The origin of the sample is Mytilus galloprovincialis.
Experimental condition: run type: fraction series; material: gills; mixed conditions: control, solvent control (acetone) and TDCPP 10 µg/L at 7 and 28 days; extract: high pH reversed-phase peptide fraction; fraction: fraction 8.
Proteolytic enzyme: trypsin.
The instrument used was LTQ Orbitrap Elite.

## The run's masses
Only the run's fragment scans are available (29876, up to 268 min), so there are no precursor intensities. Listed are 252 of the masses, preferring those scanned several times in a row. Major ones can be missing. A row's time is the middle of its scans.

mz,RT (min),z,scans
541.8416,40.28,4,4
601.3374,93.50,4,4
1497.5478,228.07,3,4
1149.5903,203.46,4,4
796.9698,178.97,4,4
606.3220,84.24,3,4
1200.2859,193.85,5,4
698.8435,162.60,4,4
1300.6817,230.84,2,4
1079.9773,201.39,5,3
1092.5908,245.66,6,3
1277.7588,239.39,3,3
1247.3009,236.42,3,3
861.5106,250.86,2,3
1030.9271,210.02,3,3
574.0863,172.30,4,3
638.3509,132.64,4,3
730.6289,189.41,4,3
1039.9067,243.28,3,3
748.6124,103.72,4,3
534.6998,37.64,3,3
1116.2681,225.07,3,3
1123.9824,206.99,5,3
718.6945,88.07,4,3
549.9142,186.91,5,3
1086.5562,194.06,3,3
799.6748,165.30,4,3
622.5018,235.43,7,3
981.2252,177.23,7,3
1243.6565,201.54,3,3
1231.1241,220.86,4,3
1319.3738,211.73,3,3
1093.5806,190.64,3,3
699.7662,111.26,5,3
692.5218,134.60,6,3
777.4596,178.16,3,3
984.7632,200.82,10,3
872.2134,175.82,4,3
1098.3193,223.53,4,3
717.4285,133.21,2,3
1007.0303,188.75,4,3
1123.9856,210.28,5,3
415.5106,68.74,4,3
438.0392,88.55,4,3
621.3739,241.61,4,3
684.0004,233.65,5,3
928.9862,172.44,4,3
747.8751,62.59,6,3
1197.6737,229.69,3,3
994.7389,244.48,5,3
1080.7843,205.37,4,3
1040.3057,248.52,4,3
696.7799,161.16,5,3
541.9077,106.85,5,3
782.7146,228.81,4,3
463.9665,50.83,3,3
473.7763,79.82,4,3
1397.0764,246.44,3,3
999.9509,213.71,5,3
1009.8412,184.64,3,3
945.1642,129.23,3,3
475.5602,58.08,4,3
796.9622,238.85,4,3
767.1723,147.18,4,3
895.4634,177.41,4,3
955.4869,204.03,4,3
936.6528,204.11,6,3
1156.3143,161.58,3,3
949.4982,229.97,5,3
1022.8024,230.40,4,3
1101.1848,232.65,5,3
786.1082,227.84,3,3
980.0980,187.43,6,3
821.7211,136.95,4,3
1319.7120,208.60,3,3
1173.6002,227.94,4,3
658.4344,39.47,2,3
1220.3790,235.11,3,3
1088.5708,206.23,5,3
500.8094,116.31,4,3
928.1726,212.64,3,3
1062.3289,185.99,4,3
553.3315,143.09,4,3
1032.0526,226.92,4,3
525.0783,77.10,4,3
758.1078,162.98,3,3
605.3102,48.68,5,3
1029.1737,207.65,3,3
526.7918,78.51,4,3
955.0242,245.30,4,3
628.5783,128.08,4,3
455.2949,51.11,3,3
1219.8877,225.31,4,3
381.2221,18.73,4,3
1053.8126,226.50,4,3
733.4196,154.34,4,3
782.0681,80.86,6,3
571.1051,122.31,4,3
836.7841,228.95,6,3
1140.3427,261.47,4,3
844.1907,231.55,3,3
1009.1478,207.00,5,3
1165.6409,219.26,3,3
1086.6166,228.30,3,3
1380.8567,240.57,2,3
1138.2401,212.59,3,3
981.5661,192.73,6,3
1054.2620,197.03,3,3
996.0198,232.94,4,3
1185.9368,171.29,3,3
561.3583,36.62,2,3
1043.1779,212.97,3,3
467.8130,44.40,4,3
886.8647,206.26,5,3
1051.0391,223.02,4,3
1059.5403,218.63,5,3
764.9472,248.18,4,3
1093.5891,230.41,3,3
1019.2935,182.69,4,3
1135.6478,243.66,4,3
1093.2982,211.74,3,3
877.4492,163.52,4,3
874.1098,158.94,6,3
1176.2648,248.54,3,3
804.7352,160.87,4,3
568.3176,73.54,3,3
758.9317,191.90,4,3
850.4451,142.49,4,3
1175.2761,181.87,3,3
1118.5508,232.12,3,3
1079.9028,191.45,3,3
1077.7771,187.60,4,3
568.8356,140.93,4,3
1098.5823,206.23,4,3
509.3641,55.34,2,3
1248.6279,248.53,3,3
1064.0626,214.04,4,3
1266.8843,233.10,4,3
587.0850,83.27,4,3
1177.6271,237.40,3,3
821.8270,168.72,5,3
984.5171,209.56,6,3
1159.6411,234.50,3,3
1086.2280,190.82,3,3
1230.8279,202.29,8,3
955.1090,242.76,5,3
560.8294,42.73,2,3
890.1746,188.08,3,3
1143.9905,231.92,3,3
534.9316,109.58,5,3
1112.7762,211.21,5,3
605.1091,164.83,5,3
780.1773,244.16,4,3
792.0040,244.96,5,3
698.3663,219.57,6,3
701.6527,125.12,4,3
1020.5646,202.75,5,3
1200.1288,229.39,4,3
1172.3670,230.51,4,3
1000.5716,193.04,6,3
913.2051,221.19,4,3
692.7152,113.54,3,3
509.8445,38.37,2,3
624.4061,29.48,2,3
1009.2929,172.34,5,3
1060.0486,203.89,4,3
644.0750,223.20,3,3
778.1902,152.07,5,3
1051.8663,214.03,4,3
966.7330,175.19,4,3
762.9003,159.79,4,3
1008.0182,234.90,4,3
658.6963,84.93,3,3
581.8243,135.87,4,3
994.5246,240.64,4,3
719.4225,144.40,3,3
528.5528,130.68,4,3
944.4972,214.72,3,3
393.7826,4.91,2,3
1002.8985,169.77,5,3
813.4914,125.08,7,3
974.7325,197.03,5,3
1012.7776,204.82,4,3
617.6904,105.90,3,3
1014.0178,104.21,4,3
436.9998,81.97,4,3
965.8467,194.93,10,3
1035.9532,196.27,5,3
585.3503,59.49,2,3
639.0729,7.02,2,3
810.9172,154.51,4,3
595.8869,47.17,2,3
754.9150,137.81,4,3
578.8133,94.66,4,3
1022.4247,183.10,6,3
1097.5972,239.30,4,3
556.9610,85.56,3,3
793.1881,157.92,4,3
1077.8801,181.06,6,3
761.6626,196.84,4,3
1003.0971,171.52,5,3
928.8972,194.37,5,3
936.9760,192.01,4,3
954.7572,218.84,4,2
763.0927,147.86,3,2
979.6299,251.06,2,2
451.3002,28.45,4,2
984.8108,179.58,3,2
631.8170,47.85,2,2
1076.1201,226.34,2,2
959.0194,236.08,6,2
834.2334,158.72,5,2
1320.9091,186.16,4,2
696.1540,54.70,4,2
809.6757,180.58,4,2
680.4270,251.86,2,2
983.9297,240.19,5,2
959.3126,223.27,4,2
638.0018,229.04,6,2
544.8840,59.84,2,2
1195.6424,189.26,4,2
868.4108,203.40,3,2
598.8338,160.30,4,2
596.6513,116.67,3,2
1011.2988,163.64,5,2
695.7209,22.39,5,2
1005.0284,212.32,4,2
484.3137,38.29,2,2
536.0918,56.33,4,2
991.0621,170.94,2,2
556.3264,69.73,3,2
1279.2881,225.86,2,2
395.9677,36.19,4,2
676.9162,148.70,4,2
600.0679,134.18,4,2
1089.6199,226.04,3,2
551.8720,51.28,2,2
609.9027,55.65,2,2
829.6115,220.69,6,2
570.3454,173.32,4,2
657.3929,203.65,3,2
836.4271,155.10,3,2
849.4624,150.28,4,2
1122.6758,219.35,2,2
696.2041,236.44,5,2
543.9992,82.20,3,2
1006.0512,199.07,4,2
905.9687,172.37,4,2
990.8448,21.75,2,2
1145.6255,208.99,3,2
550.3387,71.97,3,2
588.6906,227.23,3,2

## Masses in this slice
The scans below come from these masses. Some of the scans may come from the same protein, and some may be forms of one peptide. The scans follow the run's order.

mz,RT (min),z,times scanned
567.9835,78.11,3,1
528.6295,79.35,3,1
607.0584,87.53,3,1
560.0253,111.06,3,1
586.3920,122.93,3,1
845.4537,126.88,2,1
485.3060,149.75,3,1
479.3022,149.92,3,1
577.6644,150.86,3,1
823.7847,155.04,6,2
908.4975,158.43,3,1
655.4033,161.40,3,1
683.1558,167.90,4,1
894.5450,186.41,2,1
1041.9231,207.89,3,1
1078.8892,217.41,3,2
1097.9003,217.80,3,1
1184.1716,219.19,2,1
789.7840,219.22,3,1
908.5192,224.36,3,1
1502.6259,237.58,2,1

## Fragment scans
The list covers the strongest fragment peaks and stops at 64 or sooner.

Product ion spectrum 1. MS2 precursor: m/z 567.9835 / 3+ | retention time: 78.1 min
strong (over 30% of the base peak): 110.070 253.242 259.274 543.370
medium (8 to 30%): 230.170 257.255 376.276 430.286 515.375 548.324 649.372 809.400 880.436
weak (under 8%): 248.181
Matches:
  [+229.1629]-SLLHAAAC[+57.0215]TGDK[+229.1629]: 99%
Peak identities: {"H immonium": 110.07, "intact tag": 230.17, "y_1": 376.28, "b_2": 430.29, "a_3": 515.38, "b_3": 543.37, "y_3": 548.32, "y_4": 649.37, "y_5": 809.40, "y_6": 880.44}

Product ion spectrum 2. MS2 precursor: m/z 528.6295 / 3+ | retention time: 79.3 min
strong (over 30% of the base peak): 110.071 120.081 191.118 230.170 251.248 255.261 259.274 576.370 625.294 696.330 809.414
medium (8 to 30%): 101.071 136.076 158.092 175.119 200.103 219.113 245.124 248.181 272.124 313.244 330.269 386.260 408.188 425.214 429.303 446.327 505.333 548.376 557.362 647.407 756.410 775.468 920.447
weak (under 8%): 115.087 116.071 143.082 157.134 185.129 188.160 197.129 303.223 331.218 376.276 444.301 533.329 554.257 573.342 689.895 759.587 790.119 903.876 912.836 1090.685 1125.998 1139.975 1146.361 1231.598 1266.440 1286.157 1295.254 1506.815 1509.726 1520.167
Matches:
  AFK[+229.1629]AQIAAEYSR: 99%
Peak identities: {"Q immonium": 101.07, "int AA-CO": 115.09, "F immonium": 120.08, "Y immonium": 136.08, "int AA": 143.08, "int IA-CO": 157.13, "y_1-NH3": 158.09, "y_1": 175.12, "int IA": 185.13, "a_2": 191.12, "int AQ": 200.10, "b_2": 219.11, "intact tag": 230.17, "y_2-NH3": 245.12, "int AAE": 272.12, "y_3-NH3": 408.19, "y_3": 425.21, "int K[+229.1629]A": 429.30, "int FK[+229.1629]": 505.33, "a_3": 548.38, "y_4": 554.26, "int K[+229.1629]AQ": 557.36, "b_3": 576.37, "y_5": 625.29, "b_4": 647.41, "y_6": 696.33, "b_5": 775.47, "y_7": 809.41, "y_8-NH3": 920.45}

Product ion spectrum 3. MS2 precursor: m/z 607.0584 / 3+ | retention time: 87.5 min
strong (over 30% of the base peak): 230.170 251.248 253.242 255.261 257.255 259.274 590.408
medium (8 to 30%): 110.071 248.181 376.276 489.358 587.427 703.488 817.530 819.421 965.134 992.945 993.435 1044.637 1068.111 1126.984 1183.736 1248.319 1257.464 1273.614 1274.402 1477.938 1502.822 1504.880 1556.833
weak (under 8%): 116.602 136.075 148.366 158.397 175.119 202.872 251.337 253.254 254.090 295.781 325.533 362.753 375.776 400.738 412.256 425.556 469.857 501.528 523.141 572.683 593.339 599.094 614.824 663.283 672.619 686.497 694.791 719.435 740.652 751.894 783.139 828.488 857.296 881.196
Matches:
  [+229.1629]-K[+229.1629]VTSQNITLK[+229.1629]: 90%
Peak identities: {"intact tag": 230.17, "y_1": 376.28, "y_2": 489.36, "b_1": 587.43, "y_3": 590.41, "b_2": 686.50, "y_4": 703.49, "y_5": 817.53}

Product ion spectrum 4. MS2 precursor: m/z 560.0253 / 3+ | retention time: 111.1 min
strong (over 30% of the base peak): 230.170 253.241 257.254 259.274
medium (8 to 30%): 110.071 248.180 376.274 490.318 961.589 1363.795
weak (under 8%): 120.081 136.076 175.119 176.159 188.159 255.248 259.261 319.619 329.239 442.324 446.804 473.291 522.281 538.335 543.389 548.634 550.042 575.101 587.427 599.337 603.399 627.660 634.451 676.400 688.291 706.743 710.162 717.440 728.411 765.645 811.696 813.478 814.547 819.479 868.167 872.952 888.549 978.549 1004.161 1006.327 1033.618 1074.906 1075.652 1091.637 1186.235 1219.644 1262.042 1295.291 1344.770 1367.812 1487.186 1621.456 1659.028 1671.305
Matches:
  [+229.1629]-K[+229.1629]INFNLNK[+229.1629]: 90%
Peak identities: {"F immonium": 120.08, "intact tag": 230.17, "y_1": 376.27, "y_2-NH3": 473.29, "y_2": 490.32, "b_5^2": 538.34, "b_1": 587.43, "y_3": 603.40, "y_4": 717.44, "b_3": 814.55, "y_6": 978.55, "b_5": 1075.65, "y_7": 1091.64}

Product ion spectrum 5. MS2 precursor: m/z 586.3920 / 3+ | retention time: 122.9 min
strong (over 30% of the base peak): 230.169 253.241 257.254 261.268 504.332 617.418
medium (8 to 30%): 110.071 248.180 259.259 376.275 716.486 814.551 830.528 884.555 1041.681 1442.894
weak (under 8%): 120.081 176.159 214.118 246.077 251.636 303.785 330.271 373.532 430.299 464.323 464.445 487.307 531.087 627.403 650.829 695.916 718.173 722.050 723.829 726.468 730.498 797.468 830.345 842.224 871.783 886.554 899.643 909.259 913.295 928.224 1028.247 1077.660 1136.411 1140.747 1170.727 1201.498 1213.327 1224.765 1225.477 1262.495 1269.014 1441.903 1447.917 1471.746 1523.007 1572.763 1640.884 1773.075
Matches:
  [+229.1629]-K[+229.1629]LNLNVLQK[+229.1629]: 99%
Peak identities: {"intact tag": 230.17, "y_1": 376.28, "b_4^2": 464.32, "y_2-NH3": 487.31, "y_2": 504.33, "y_3": 617.42, "y_4": 716.49, "b_3": 814.55, "y_5": 830.53, "b_5": 1041.68, "b_6": 1140.75}

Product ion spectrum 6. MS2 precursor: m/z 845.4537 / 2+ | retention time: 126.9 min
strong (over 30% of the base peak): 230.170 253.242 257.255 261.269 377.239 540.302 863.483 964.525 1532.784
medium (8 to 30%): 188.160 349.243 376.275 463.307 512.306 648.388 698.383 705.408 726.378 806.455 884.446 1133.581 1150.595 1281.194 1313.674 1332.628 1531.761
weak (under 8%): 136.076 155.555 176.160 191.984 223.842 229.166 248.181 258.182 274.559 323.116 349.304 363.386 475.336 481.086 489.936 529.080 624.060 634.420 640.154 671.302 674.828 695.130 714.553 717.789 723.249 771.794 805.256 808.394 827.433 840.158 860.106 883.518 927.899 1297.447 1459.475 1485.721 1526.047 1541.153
Matches:
  [+229.1629]-FYWTGTGGQSK[+229.1629]: 99%
Peak identities: {"Y immonium": 136.08, "intact tag": 230.17, "a_1": 349.24, "y_1": 376.28, "b_1": 377.24, "y_2": 463.31, "a_2": 512.31, "b_2": 540.30, "y_4": 648.39, "a_3": 698.38, "y_5": 705.41, "b_3": 726.38, "y_6": 806.46, "b_4": 827.43, "y_7": 863.48, "b_5": 884.45, "y_8": 964.53, "y_9-NH3": 1133.58, "y_9": 1150.60, "y_10": 1313.67}

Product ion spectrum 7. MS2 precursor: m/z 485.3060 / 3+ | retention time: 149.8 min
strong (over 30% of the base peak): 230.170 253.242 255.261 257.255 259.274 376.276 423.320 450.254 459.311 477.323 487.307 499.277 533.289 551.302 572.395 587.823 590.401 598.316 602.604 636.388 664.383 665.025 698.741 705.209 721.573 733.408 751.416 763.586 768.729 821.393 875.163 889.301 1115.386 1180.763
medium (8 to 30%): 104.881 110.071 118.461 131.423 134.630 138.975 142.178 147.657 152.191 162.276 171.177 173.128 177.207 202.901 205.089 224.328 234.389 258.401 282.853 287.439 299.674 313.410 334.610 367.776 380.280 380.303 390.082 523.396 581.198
Matches:
  [+229.1629]-GYTLSLLTK[+229.1629]: 99%
Peak identities: {"intact tag": 230.17, "y_1": 376.28, "b_2": 450.25, "y_2-H2O": 459.31, "y_2": 477.32, "b_3-H2O": 533.29, "b_3": 551.30, "y_3-H2O": 572.40, "y_3": 590.40, "a_4": 636.39, "b_4": 664.38, "b_5-H2O": 733.41, "b_5": 751.42}

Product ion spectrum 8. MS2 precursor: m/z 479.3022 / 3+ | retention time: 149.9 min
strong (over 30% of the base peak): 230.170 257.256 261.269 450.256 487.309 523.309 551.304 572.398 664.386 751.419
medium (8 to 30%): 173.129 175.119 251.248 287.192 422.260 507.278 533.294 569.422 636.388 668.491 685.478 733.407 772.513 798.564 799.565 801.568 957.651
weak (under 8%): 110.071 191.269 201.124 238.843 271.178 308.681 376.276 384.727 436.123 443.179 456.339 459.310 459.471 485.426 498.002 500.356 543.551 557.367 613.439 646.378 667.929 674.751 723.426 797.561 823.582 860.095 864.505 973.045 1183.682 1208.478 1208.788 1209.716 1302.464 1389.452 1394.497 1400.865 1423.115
Compared with scan 7, the neutral mass is about 18.01 Da lighter. Shared peaks include scan 7's b_2, b_3, b_4, b_5 and y_1. Shifted by that mass: that scan's y_2 to 459.31, y_3 to 572.40.
Matches:
  [+229.1629]-GYTLSLLT[-18.0106]K[+229.1629]: 85%
Peak identities: {"int LS-CO": 173.13, "int LS": 201.12, "intact tag": 230.17, "b_1": 287.19, "y_1": 376.28, "a_2": 422.26, "b_2": 450.26, "y_2": 459.31, "a_3": 523.31, "b_3-H2O": 533.29, "b_3": 551.30, "y_3": 572.40, "a_4": 636.39, "b_4-H2O": 646.38, "b_4": 664.39, "y_4": 685.48, "a_5": 723.43, "b_5-H2O": 733.41, "b_5": 751.42, "y_5": 772.51, "b_6": 864.51}

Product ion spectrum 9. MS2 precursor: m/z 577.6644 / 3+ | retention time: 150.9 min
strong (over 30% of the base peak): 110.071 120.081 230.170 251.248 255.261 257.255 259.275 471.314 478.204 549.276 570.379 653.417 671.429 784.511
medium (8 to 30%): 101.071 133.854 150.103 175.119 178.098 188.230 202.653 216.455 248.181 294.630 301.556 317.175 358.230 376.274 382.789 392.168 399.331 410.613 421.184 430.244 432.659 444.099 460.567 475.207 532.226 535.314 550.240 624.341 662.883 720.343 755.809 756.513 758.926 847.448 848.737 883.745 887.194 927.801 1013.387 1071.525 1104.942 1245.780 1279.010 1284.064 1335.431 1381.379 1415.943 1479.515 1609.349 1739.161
Matches:
  [+229.1629]-QIVTLVQGLGTGC[+57.0215]R: 99%
Peak identities: {"Q immonium": 101.07, "y_1": 175.12, "intact tag": 230.17, "b_1": 358.23, "y_3": 392.17, "b_2": 471.31, "y_4-H2O": 475.21, "y_5-H2O": 532.23, "y_5": 550.24, "b_3": 570.38, "b_4-H2O": 653.42, "b_4": 671.43, "y_7": 720.34, "a_5": 756.51, "b_5": 784.51}

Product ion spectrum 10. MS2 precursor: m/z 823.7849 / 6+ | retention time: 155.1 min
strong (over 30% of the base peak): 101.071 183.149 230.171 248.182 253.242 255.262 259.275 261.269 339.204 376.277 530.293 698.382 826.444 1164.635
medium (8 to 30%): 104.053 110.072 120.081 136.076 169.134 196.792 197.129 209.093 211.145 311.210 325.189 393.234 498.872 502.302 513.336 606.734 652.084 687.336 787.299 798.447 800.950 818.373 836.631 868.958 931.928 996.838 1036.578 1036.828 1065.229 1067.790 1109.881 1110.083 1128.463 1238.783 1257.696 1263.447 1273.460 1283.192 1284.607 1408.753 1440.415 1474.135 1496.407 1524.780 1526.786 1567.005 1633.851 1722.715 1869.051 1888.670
Matches:
  [+229.1629]-YHPAQPLQPIQPVQPFGFSQQFRPAPIQPRPEYIEIHK[+229.1629]: 60%
Peak identities: {"Q immonium": 101.07, "H immonium": 110.07, "F immonium": 120.08, "Y immonium": 136.08, "intact tag": 230.17, "int QPV": 325.19, "int QPL": 339.20, "y_1": 376.28, "b_1": 393.23, "a_2": 502.30, "y_2": 513.34, "b_2": 530.29, "b_4": 698.38, "a_5": 798.45, "b_5": 826.44, "b_7": 1036.58, "b_8": 1164.64, "y_8": 1257.70}

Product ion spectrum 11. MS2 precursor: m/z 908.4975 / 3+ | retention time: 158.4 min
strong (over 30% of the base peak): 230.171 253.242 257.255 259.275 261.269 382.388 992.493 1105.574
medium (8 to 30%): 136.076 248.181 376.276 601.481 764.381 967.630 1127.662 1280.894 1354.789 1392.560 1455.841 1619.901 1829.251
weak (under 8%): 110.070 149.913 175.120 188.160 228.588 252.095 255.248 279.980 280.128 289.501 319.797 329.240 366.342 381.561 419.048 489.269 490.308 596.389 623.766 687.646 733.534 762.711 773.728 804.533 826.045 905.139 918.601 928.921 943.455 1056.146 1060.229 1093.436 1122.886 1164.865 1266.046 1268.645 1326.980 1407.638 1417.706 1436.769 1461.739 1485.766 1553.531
Matches:
  [+229.1629]-VC[+57.0215]SSTLDIYTNIC[+57.0215]SFK[+229.1629]K[+229.1629]: 99%
Peak identities: {"Y immonium": 136.08, "intact tag": 230.17, "b_1": 329.24, "y_1": 376.28, "b_2": 489.27, "y_2": 733.53, "b_5": 764.38, "y_4": 967.63, "b_7": 992.49, "b_8": 1105.57, "y_5": 1127.66, "b_9": 1268.65, "y_7": 1354.79, "y_8": 1455.84}

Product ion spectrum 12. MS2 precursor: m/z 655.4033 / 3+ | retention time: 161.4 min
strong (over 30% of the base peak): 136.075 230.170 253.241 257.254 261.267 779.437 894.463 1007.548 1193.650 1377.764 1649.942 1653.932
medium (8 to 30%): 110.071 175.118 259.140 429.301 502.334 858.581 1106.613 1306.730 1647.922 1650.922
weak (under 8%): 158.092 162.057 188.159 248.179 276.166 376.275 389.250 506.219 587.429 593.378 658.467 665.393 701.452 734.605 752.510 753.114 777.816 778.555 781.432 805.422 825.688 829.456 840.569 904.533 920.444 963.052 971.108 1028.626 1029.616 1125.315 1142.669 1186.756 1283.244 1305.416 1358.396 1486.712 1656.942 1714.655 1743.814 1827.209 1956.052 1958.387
Matches:
  [+229.1629]-K[+229.1629]ALSVLDNYLLTR: 99%
Peak identities: {"Y immonium": 136.08, "y_1-NH3": 158.09, "y_1": 175.12, "intact tag": 230.17, "y_2-NH3": 259.14, "y_2": 276.17, "y_3": 389.25, "y_4": 502.33, "int LDNY": 506.22, "b_1": 587.43, "b_7^2": 593.38, "b_2": 658.47, "y_5": 665.39, "y_6": 779.44, "b_4-H2O": 840.57, "b_4": 858.58, "y_7": 894.46, "y_8": 1007.55, "y_9": 1106.61, "y_10": 1193.65, "y_11": 1306.73, "y_12": 1377.76}

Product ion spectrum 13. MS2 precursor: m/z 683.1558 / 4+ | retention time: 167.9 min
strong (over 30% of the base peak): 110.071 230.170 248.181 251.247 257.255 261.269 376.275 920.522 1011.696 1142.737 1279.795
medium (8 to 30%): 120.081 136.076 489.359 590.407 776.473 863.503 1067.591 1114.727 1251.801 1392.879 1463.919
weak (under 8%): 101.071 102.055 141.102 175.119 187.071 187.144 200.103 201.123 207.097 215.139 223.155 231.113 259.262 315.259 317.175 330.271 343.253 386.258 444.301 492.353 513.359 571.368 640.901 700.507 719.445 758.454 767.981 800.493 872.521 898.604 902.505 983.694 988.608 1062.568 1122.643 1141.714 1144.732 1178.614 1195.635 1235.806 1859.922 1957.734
Matches:
  [+229.1629]-LK[+229.1629]PTLMHIAAQFGSGETIK[+229.1629]: 99%
Peak identities: {"Q immonium": 101.07, "E immonium": 102.06, "H immonium": 110.07, "F immonium": 120.08, "int GE": 187.07, "int TL-CO": 187.14, "int AQ": 200.10, "int TL": 215.14, "intact tag": 230.17, "a_1": 315.26, "b_1": 343.25, "y_1": 376.28, "y_2": 489.36, "y_3": 590.41, "b_2": 700.51, "y_4": 719.45, "y_5-H2O": 758.45, "b_10^2": 767.98, "y_5": 776.47, "y_6": 863.50, "b_4": 898.60, "y_7": 920.52, "a_5": 983.69, "b_5": 1011.70, "y_8": 1067.59, "b_6": 1142.74, "y_9-NH3": 1178.61, "a_7": 1251.80, "b_7": 1279.80, "b_8": 1392.88, "b_9": 1463.92}

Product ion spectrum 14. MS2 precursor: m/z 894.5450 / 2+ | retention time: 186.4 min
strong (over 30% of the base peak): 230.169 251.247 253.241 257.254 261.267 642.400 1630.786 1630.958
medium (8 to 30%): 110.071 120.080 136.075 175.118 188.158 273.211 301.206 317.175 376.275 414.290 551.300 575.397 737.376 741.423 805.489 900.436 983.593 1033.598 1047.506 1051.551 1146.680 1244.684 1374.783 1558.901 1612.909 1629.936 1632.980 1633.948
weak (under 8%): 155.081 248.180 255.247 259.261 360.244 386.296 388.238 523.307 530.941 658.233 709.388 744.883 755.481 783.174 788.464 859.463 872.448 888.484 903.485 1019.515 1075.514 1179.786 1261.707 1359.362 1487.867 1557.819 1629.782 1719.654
Matches:
  [+229.1629]-AILDLIDC[+57.0215]IK[+229.1629]R: 99%
Peak identities: {"y_1": 175.12, "intact tag": 230.17, "a_1": 273.21, "b_1": 301.21, "a_2": 386.30, "b_2": 414.29, "b_4": 642.40, "b_5": 755.48, "y_4-NH3": 788.46, "y_4": 805.49, "y_5-NH3": 903.49, "b_7": 983.59, "y_6": 1033.60, "y_7": 1146.68, "y_8-NH3": 1244.68, "y_8": 1261.71, "y_9": 1374.78, "y_10": 1487.87}
Apparently also in the isolation window: [+229.1629]-GTYWYFPGVAELR (2+, m/z 894.47): b_2 388.24, b_3 551.30, b_4 737.38, y_7 741.42, y_8 888.48, b_5 900.44, b_6 1047.51, y_9 1051.55

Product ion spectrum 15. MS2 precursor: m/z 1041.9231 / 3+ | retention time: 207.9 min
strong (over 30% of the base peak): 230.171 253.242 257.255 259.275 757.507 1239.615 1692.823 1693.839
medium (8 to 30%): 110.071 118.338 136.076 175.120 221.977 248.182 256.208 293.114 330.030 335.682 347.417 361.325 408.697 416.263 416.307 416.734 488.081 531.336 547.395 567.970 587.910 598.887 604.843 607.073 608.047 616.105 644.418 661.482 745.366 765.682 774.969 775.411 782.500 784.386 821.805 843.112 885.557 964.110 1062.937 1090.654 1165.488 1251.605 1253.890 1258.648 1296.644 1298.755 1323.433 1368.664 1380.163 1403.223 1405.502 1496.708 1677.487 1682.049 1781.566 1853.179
Matches:
  [+229.1629]-LTSILQSTK[+229.1629]PVQEYLGMPFDQIR selected as M+1: 90%
Peak identities: {"Y immonium": 136.08, "y_1": 175.12, "intact tag": 230.17, "y_3": 416.26, "a_2": 416.31, "b_3": 531.34, "b_4": 644.42, "b_5": 757.51, "y_6": 775.41, "b_6": 885.56, "y_10": 1239.62, "y_11": 1368.66, "y_12": 1496.71, "y_14": 1692.82, "y_14 iso1": 1693.84}

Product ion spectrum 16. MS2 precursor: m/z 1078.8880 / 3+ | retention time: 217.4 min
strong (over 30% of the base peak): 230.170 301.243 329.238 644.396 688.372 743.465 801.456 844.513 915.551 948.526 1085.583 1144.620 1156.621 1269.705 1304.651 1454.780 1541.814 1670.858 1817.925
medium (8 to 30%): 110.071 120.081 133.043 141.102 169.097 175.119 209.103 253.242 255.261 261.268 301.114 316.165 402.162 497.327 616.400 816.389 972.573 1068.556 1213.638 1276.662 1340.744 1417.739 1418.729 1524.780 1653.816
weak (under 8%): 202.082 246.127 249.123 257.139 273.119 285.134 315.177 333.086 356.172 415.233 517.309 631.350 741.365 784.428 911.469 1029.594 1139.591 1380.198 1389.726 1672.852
Matches:
  [+229.1629]-VPAFVTAGGDC[+57.0215]IFESNAIAHFLGNTQLR: 99%
Peak identities: {"H immonium": 110.07, "F immonium": 120.08, "C(cam) immonium": 133.04, "int PA-CO": 141.10, "int PA": 169.10, "y_1": 175.12, "int SN": 202.08, "int AH": 209.10, "intact tag": 230.17, "int HF-CO": 257.14, "int SNA": 273.12, "int HF": 285.13, "int AGGD": 301.11, "a_1": 301.24, "int PAF": 316.17, "b_1": 329.24, "int GDC[+57.0215]": 333.09, "int AHF": 356.17, "int ESNA": 402.16, "int PAFV": 415.23, "b_3": 497.33, "y_4": 517.31, "a_4": 616.40, "y_5": 631.35, "b_4": 644.40, "y_6": 688.37, "b_5": 743.47, "y_7-NH3": 784.43, "y_7": 801.46, "b_6": 844.51, "b_7": 915.55, "y_8": 948.53, "b_8": 972.57, "b_9": 1029.59, "y_9-NH3": 1068.56, "y_9": 1085.58, "y_10-NH3": 1139.59, "b_10": 1144.62, "y_10": 1156.62, "y_11": 1269.71, "a_11": 1276.66, "b_11": 1304.65, "y_12": 1340.74, "b_12": 1417.74, "y_13": 1454.78, "y_14-NH3": 1524.78, "y_14": 1541.81, "y_15": 1670.86, "y_16": 1817.93}

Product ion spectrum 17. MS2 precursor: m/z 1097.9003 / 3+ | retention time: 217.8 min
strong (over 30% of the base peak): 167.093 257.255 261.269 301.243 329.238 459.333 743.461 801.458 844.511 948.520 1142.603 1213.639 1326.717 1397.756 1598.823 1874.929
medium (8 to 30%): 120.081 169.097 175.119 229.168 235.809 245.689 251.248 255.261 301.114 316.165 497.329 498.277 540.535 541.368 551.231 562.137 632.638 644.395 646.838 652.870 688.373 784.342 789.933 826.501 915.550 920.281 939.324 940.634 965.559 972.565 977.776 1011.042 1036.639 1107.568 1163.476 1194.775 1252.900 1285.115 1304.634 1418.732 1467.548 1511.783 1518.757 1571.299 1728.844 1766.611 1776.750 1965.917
Compared with scan 16, the neutral mass is about 57.04 Da heavier. The peaks in common include that scan's b_6, b_7, b_8, b_11, y_1, y_6, y_7 and y_8. Shifted by that mass: scan 16's y_9 to 1142.60, y_10 to 1213.64, y_11 to 1326.72, y_12 to 1397.76, y_14 to 1598.82.
Matches:
  [+229.1629]-VPAFVTAGGDC[+57.0215]IFESNAIAH[+57.0215]FLGNTQLR: 90%
Peak identities: {"F immonium": 120.08, "int PA": 169.10, "y_1": 175.12, "int AGGD": 301.11, "a_1": 301.24, "int PAF": 316.17, "b_1": 329.24, "b_3": 497.33, "b_4": 644.40, "y_6": 688.37, "b_5": 743.46, "y_7": 801.46, "b_6-H2O": 826.50, "b_6": 844.51, "b_7": 915.55, "y_8": 948.52, "b_8": 972.57, "y_9": 1142.60, "y_10": 1213.64, "b_11": 1304.63, "y_11": 1326.72, "y_12": 1397.76, "y_13": 1511.78, "y_14": 1598.82, "y_16": 1874.93}

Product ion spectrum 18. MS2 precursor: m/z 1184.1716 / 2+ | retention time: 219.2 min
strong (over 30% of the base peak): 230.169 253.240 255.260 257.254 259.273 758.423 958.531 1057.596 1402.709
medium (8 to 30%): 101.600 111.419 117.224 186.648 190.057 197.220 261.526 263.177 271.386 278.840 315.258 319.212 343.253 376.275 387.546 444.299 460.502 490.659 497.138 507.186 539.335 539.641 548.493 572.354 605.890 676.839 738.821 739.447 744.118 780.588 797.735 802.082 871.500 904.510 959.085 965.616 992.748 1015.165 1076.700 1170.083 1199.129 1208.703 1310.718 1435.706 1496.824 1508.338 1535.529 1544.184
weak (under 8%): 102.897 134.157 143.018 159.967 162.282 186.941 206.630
Matches:
  [+229.1629]-ITQADISVAC[+57.0215]NLLSLYK[+229.1629]: 99%
Peak identities: {"intact tag": 230.17, "a_1": 315.26, "b_1": 343.25, "y_1": 376.28, "b_2": 444.30, "y_2": 539.34, "b_3": 572.35, "y_4": 739.45, "b_5": 758.42, "b_6": 871.50, "b_7": 958.53, "y_6": 965.62, "b_8": 1057.60, "y_9": 1310.72, "b_11": 1402.71, "y_11": 1496.82}

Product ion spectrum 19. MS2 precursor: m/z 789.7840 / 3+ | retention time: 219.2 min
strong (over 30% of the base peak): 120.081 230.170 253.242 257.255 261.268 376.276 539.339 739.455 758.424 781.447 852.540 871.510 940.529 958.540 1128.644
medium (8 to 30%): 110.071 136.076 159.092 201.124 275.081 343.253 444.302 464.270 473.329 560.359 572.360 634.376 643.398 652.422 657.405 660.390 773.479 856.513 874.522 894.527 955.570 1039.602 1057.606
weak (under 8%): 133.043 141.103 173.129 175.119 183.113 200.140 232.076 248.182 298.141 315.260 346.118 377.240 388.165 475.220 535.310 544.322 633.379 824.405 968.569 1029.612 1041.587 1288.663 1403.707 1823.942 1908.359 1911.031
The same neutral mass as scan 18, at another charge and at about the same time. Recurring here: that scan's b_3, b_5, b_6, b_7, b_8, y_1, y_2 and y_4.
Matches:
  [+229.1629]-ITQADISVAC[+57.0215]NLLSLYK[+229.1629]: 99%
Peak identities: {"C(cam) immonium": 133.04, "Y immonium": 136.08, "int IS-CO": 173.13, "int IS-H2O": 183.11, "int IS": 201.12, "intact tag": 230.17, "int AC[+57.0215]": 232.08, "int C[+57.0215]N": 275.08, "a_1": 315.26, "b_1": 343.25, "int AC[+57.0215]N": 346.12, "y_1": 376.28, "int C[+57.0215]NL": 388.17, "b_2": 444.30, "y_2": 539.34, "b_3": 572.36, "b_4": 643.40, "y_3": 652.42, "y_4": 739.46, "b_5": 758.42, "y_5": 852.54, "b_6": 871.51, "b_7-H2O": 940.53, "b_7": 958.54, "a_8": 1029.61, "b_8-H2O": 1039.60, "b_8": 1057.61, "b_9": 1128.64}

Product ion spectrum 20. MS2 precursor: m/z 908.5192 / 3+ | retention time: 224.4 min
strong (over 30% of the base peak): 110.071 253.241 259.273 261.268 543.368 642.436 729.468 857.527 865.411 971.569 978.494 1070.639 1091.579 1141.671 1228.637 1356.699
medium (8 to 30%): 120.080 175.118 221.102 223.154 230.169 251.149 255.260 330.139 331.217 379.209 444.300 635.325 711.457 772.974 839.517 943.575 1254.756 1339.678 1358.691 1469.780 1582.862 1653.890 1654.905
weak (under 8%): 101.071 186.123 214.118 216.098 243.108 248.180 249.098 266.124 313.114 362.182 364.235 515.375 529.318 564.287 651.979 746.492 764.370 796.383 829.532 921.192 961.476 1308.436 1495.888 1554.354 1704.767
Matches:
  [+229.1629]-TIVVSQNVALIQHLITEAGQGFR: 99%
Peak identities: {"Q immonium": 101.07, "H immonium": 110.07, "F immonium": 120.08, "y_1": 175.12, "int NV-CO": 186.12, "int NV": 214.12, "int SQ": 216.10, "int HL-CO": 223.15, "intact tag": 230.17, "int QN": 243.11, "int HL": 251.15, "int QH": 266.12, "int SQN": 330.14, "b_1": 331.22, "y_3-NH3": 362.18, "int HLI": 364.24, "y_3": 379.21, "b_2": 444.30, "a_3": 515.38, "b_3": 543.37, "y_5": 564.29, "y_6": 635.33, "b_4": 642.44, "b_5-H2O": 711.46, "b_5": 729.47, "y_7": 764.37, "a_6": 829.53, "b_6-H2O": 839.52, "b_6": 857.53, "y_8": 865.41, "a_7": 943.58, "y_9-NH3": 961.48, "b_7": 971.57, "y_9": 978.49, "b_8": 1070.64, "y_10": 1091.58, "b_9": 1141.67, "y_11": 1228.64, "b_10": 1254.76, "y_12-NH3": 1339.68, "y_12": 1356.70, "y_13": 1469.78, "b_12": 1495.89, "y_14": 1582.86, "y_15": 1653.89, "y_15 iso1": 1654.91}

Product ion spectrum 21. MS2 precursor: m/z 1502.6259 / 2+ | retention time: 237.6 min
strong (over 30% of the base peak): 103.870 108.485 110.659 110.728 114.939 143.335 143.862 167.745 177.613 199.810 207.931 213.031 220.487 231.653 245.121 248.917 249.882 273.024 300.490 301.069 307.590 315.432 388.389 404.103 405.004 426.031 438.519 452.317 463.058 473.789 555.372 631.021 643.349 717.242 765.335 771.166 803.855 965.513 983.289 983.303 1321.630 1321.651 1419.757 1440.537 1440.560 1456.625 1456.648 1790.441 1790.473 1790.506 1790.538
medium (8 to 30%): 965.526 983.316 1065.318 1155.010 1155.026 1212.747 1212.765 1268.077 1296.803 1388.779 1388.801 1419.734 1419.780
Matches: unidentified

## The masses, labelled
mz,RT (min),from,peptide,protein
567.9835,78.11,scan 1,[+229.1629]-SLLHAAAC[+57.0215]TGDK[+229.1629],Novel STAND NTPase 3 domain-containing protein (A0A8B6DXU5)
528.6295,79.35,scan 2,AFK[+229.1629]AQIAAEYSR,Elongation factor 1-gamma (A0A8B6FH66)
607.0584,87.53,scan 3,[+229.1629]-K[+229.1629]VTSQNITLK[+229.1629],a variant or close relative of Shootin-1 (A0A8B6HQX5)
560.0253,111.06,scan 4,[+229.1629]-K[+229.1629]INFNLNK[+229.1629],Shootin-1 (A0A8B6HQX5)
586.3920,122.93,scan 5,[+229.1629]-K[+229.1629]LNLNVLQK[+229.1629],Transcription elongation factor (A0A8B6FNQ5)
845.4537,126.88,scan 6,[+229.1629]-FYWTGTGGQSK[+229.1629],Fibrillin 1 (A0A8B6GUZ8)
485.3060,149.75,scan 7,[+229.1629]-GYTLSLLTK[+229.1629],Plastin-3 (A0A8B6C763)
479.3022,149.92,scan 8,[+229.1629]-GYTLSLLT[-18.0106]K[+229.1629],Plastin-3 (A0A8B6C763)
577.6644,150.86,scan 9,[+229.1629]-QIVTLVQGLGTGC[+57.0215]R,Novel STAND NTPase 3 domain-containing protein (A0A8B6DXU5)
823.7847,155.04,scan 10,[+229.1629]-YHPAQPLQPIQPVQPFGFSQQFRPAPIQPRPEYIEIHK[+229.1629] (uncertain),"Novel STAND NTPase 3 domain-containing protein (A0A8B6DXU5), if the peptide is right"
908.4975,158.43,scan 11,[+229.1629]-VC[+57.0215]SSTLDIYTNIC[+57.0215]SFK[+229.1629]K[+229.1629],Fibrillin 1 (A0A8B6GUZ8)
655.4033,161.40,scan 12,[+229.1629]-K[+229.1629]ALSVLDNYLLTR,Elongation factor 1-gamma (A0A8B6FH66)
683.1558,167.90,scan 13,[+229.1629]-LK[+229.1629]PTLMHIAAQFGSGETIK[+229.1629],Novel STAND NTPase 3 domain-containing protein (A0A8B6DXU5)
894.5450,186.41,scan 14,[+229.1629]-AILDLIDC[+57.0215]IK[+229.1629]R,Plastin-3 (A0A8B6C763)
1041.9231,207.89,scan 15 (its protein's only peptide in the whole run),[+229.1629]-LTSILQSTK[+229.1629]PVQEYLGMPFDQIR selected as M+1,THO complex subunit 5 (A0A8B6GG23) (rests on one peptide)
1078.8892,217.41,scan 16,[+229.1629]-VPAFVTAGGDC[+57.0215]IFESNAIAHFLGNTQLR,Elongation factor 1-gamma (A0A8B6FH66)
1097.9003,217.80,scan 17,[+229.1629]-VPAFVTAGGDC[+57.0215]IFESNAIAH[+57.0215]FLGNTQLR,Elongation factor 1-gamma (A0A8B6FH66)
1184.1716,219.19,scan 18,[+229.1629]-ITQADISVAC[+57.0215]NLLSLYK[+229.1629],Elongation factor 1-gamma (A0A8B6FH66)
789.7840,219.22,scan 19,[+229.1629]-ITQADISVAC[+57.0215]NLLSLYK[+229.1629],Elongation factor 1-gamma (A0A8B6FH66)
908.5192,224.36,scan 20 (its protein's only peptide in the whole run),[+229.1629]-TIVVSQNVALIQHLITEAGQGFR,Corticotropin-releasing factor-binding protein (A0A8B6EQT0) (rests on one peptide)
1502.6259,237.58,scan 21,not assigned,-

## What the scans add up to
- Scans 1, 9 and 13: 3 peptides of Novel STAND NTPase 3 domain-containing protein (MGAL_10B011578, A0A8B6DXU5). These scans cover residues 666-684 and 770-795 of its 962 residues. Scan 10 may belong here too.
- Scans 2, 12, 16, 17, 18 and 19: 4 peptides of Elongation factor 1-gamma (MGAL_10B038562, A0A8B6FH66). These scans cover residues 15-26, 54-81, 133-145 and 153-169 of its 422 residues.
- Scans 3 and 4: 2 peptides of Shootin-1 (MGAL_10B072167, A0A8B6HQX5) or of its close relatives.
- Scans 6 and 11: 2 peptides of Fibrillin 1 (MGAL_10B036187, A0A8B6GUZ8). These scans cover residues 258-268 and 1118-1134 of its 1369 residues.
- Scans 7, 8 and 14: 2 peptides of Plastin-3 (MGAL_10B016256, A0A8B6C763). These scans cover residues 492-500 and 543-553 of its 623 residues.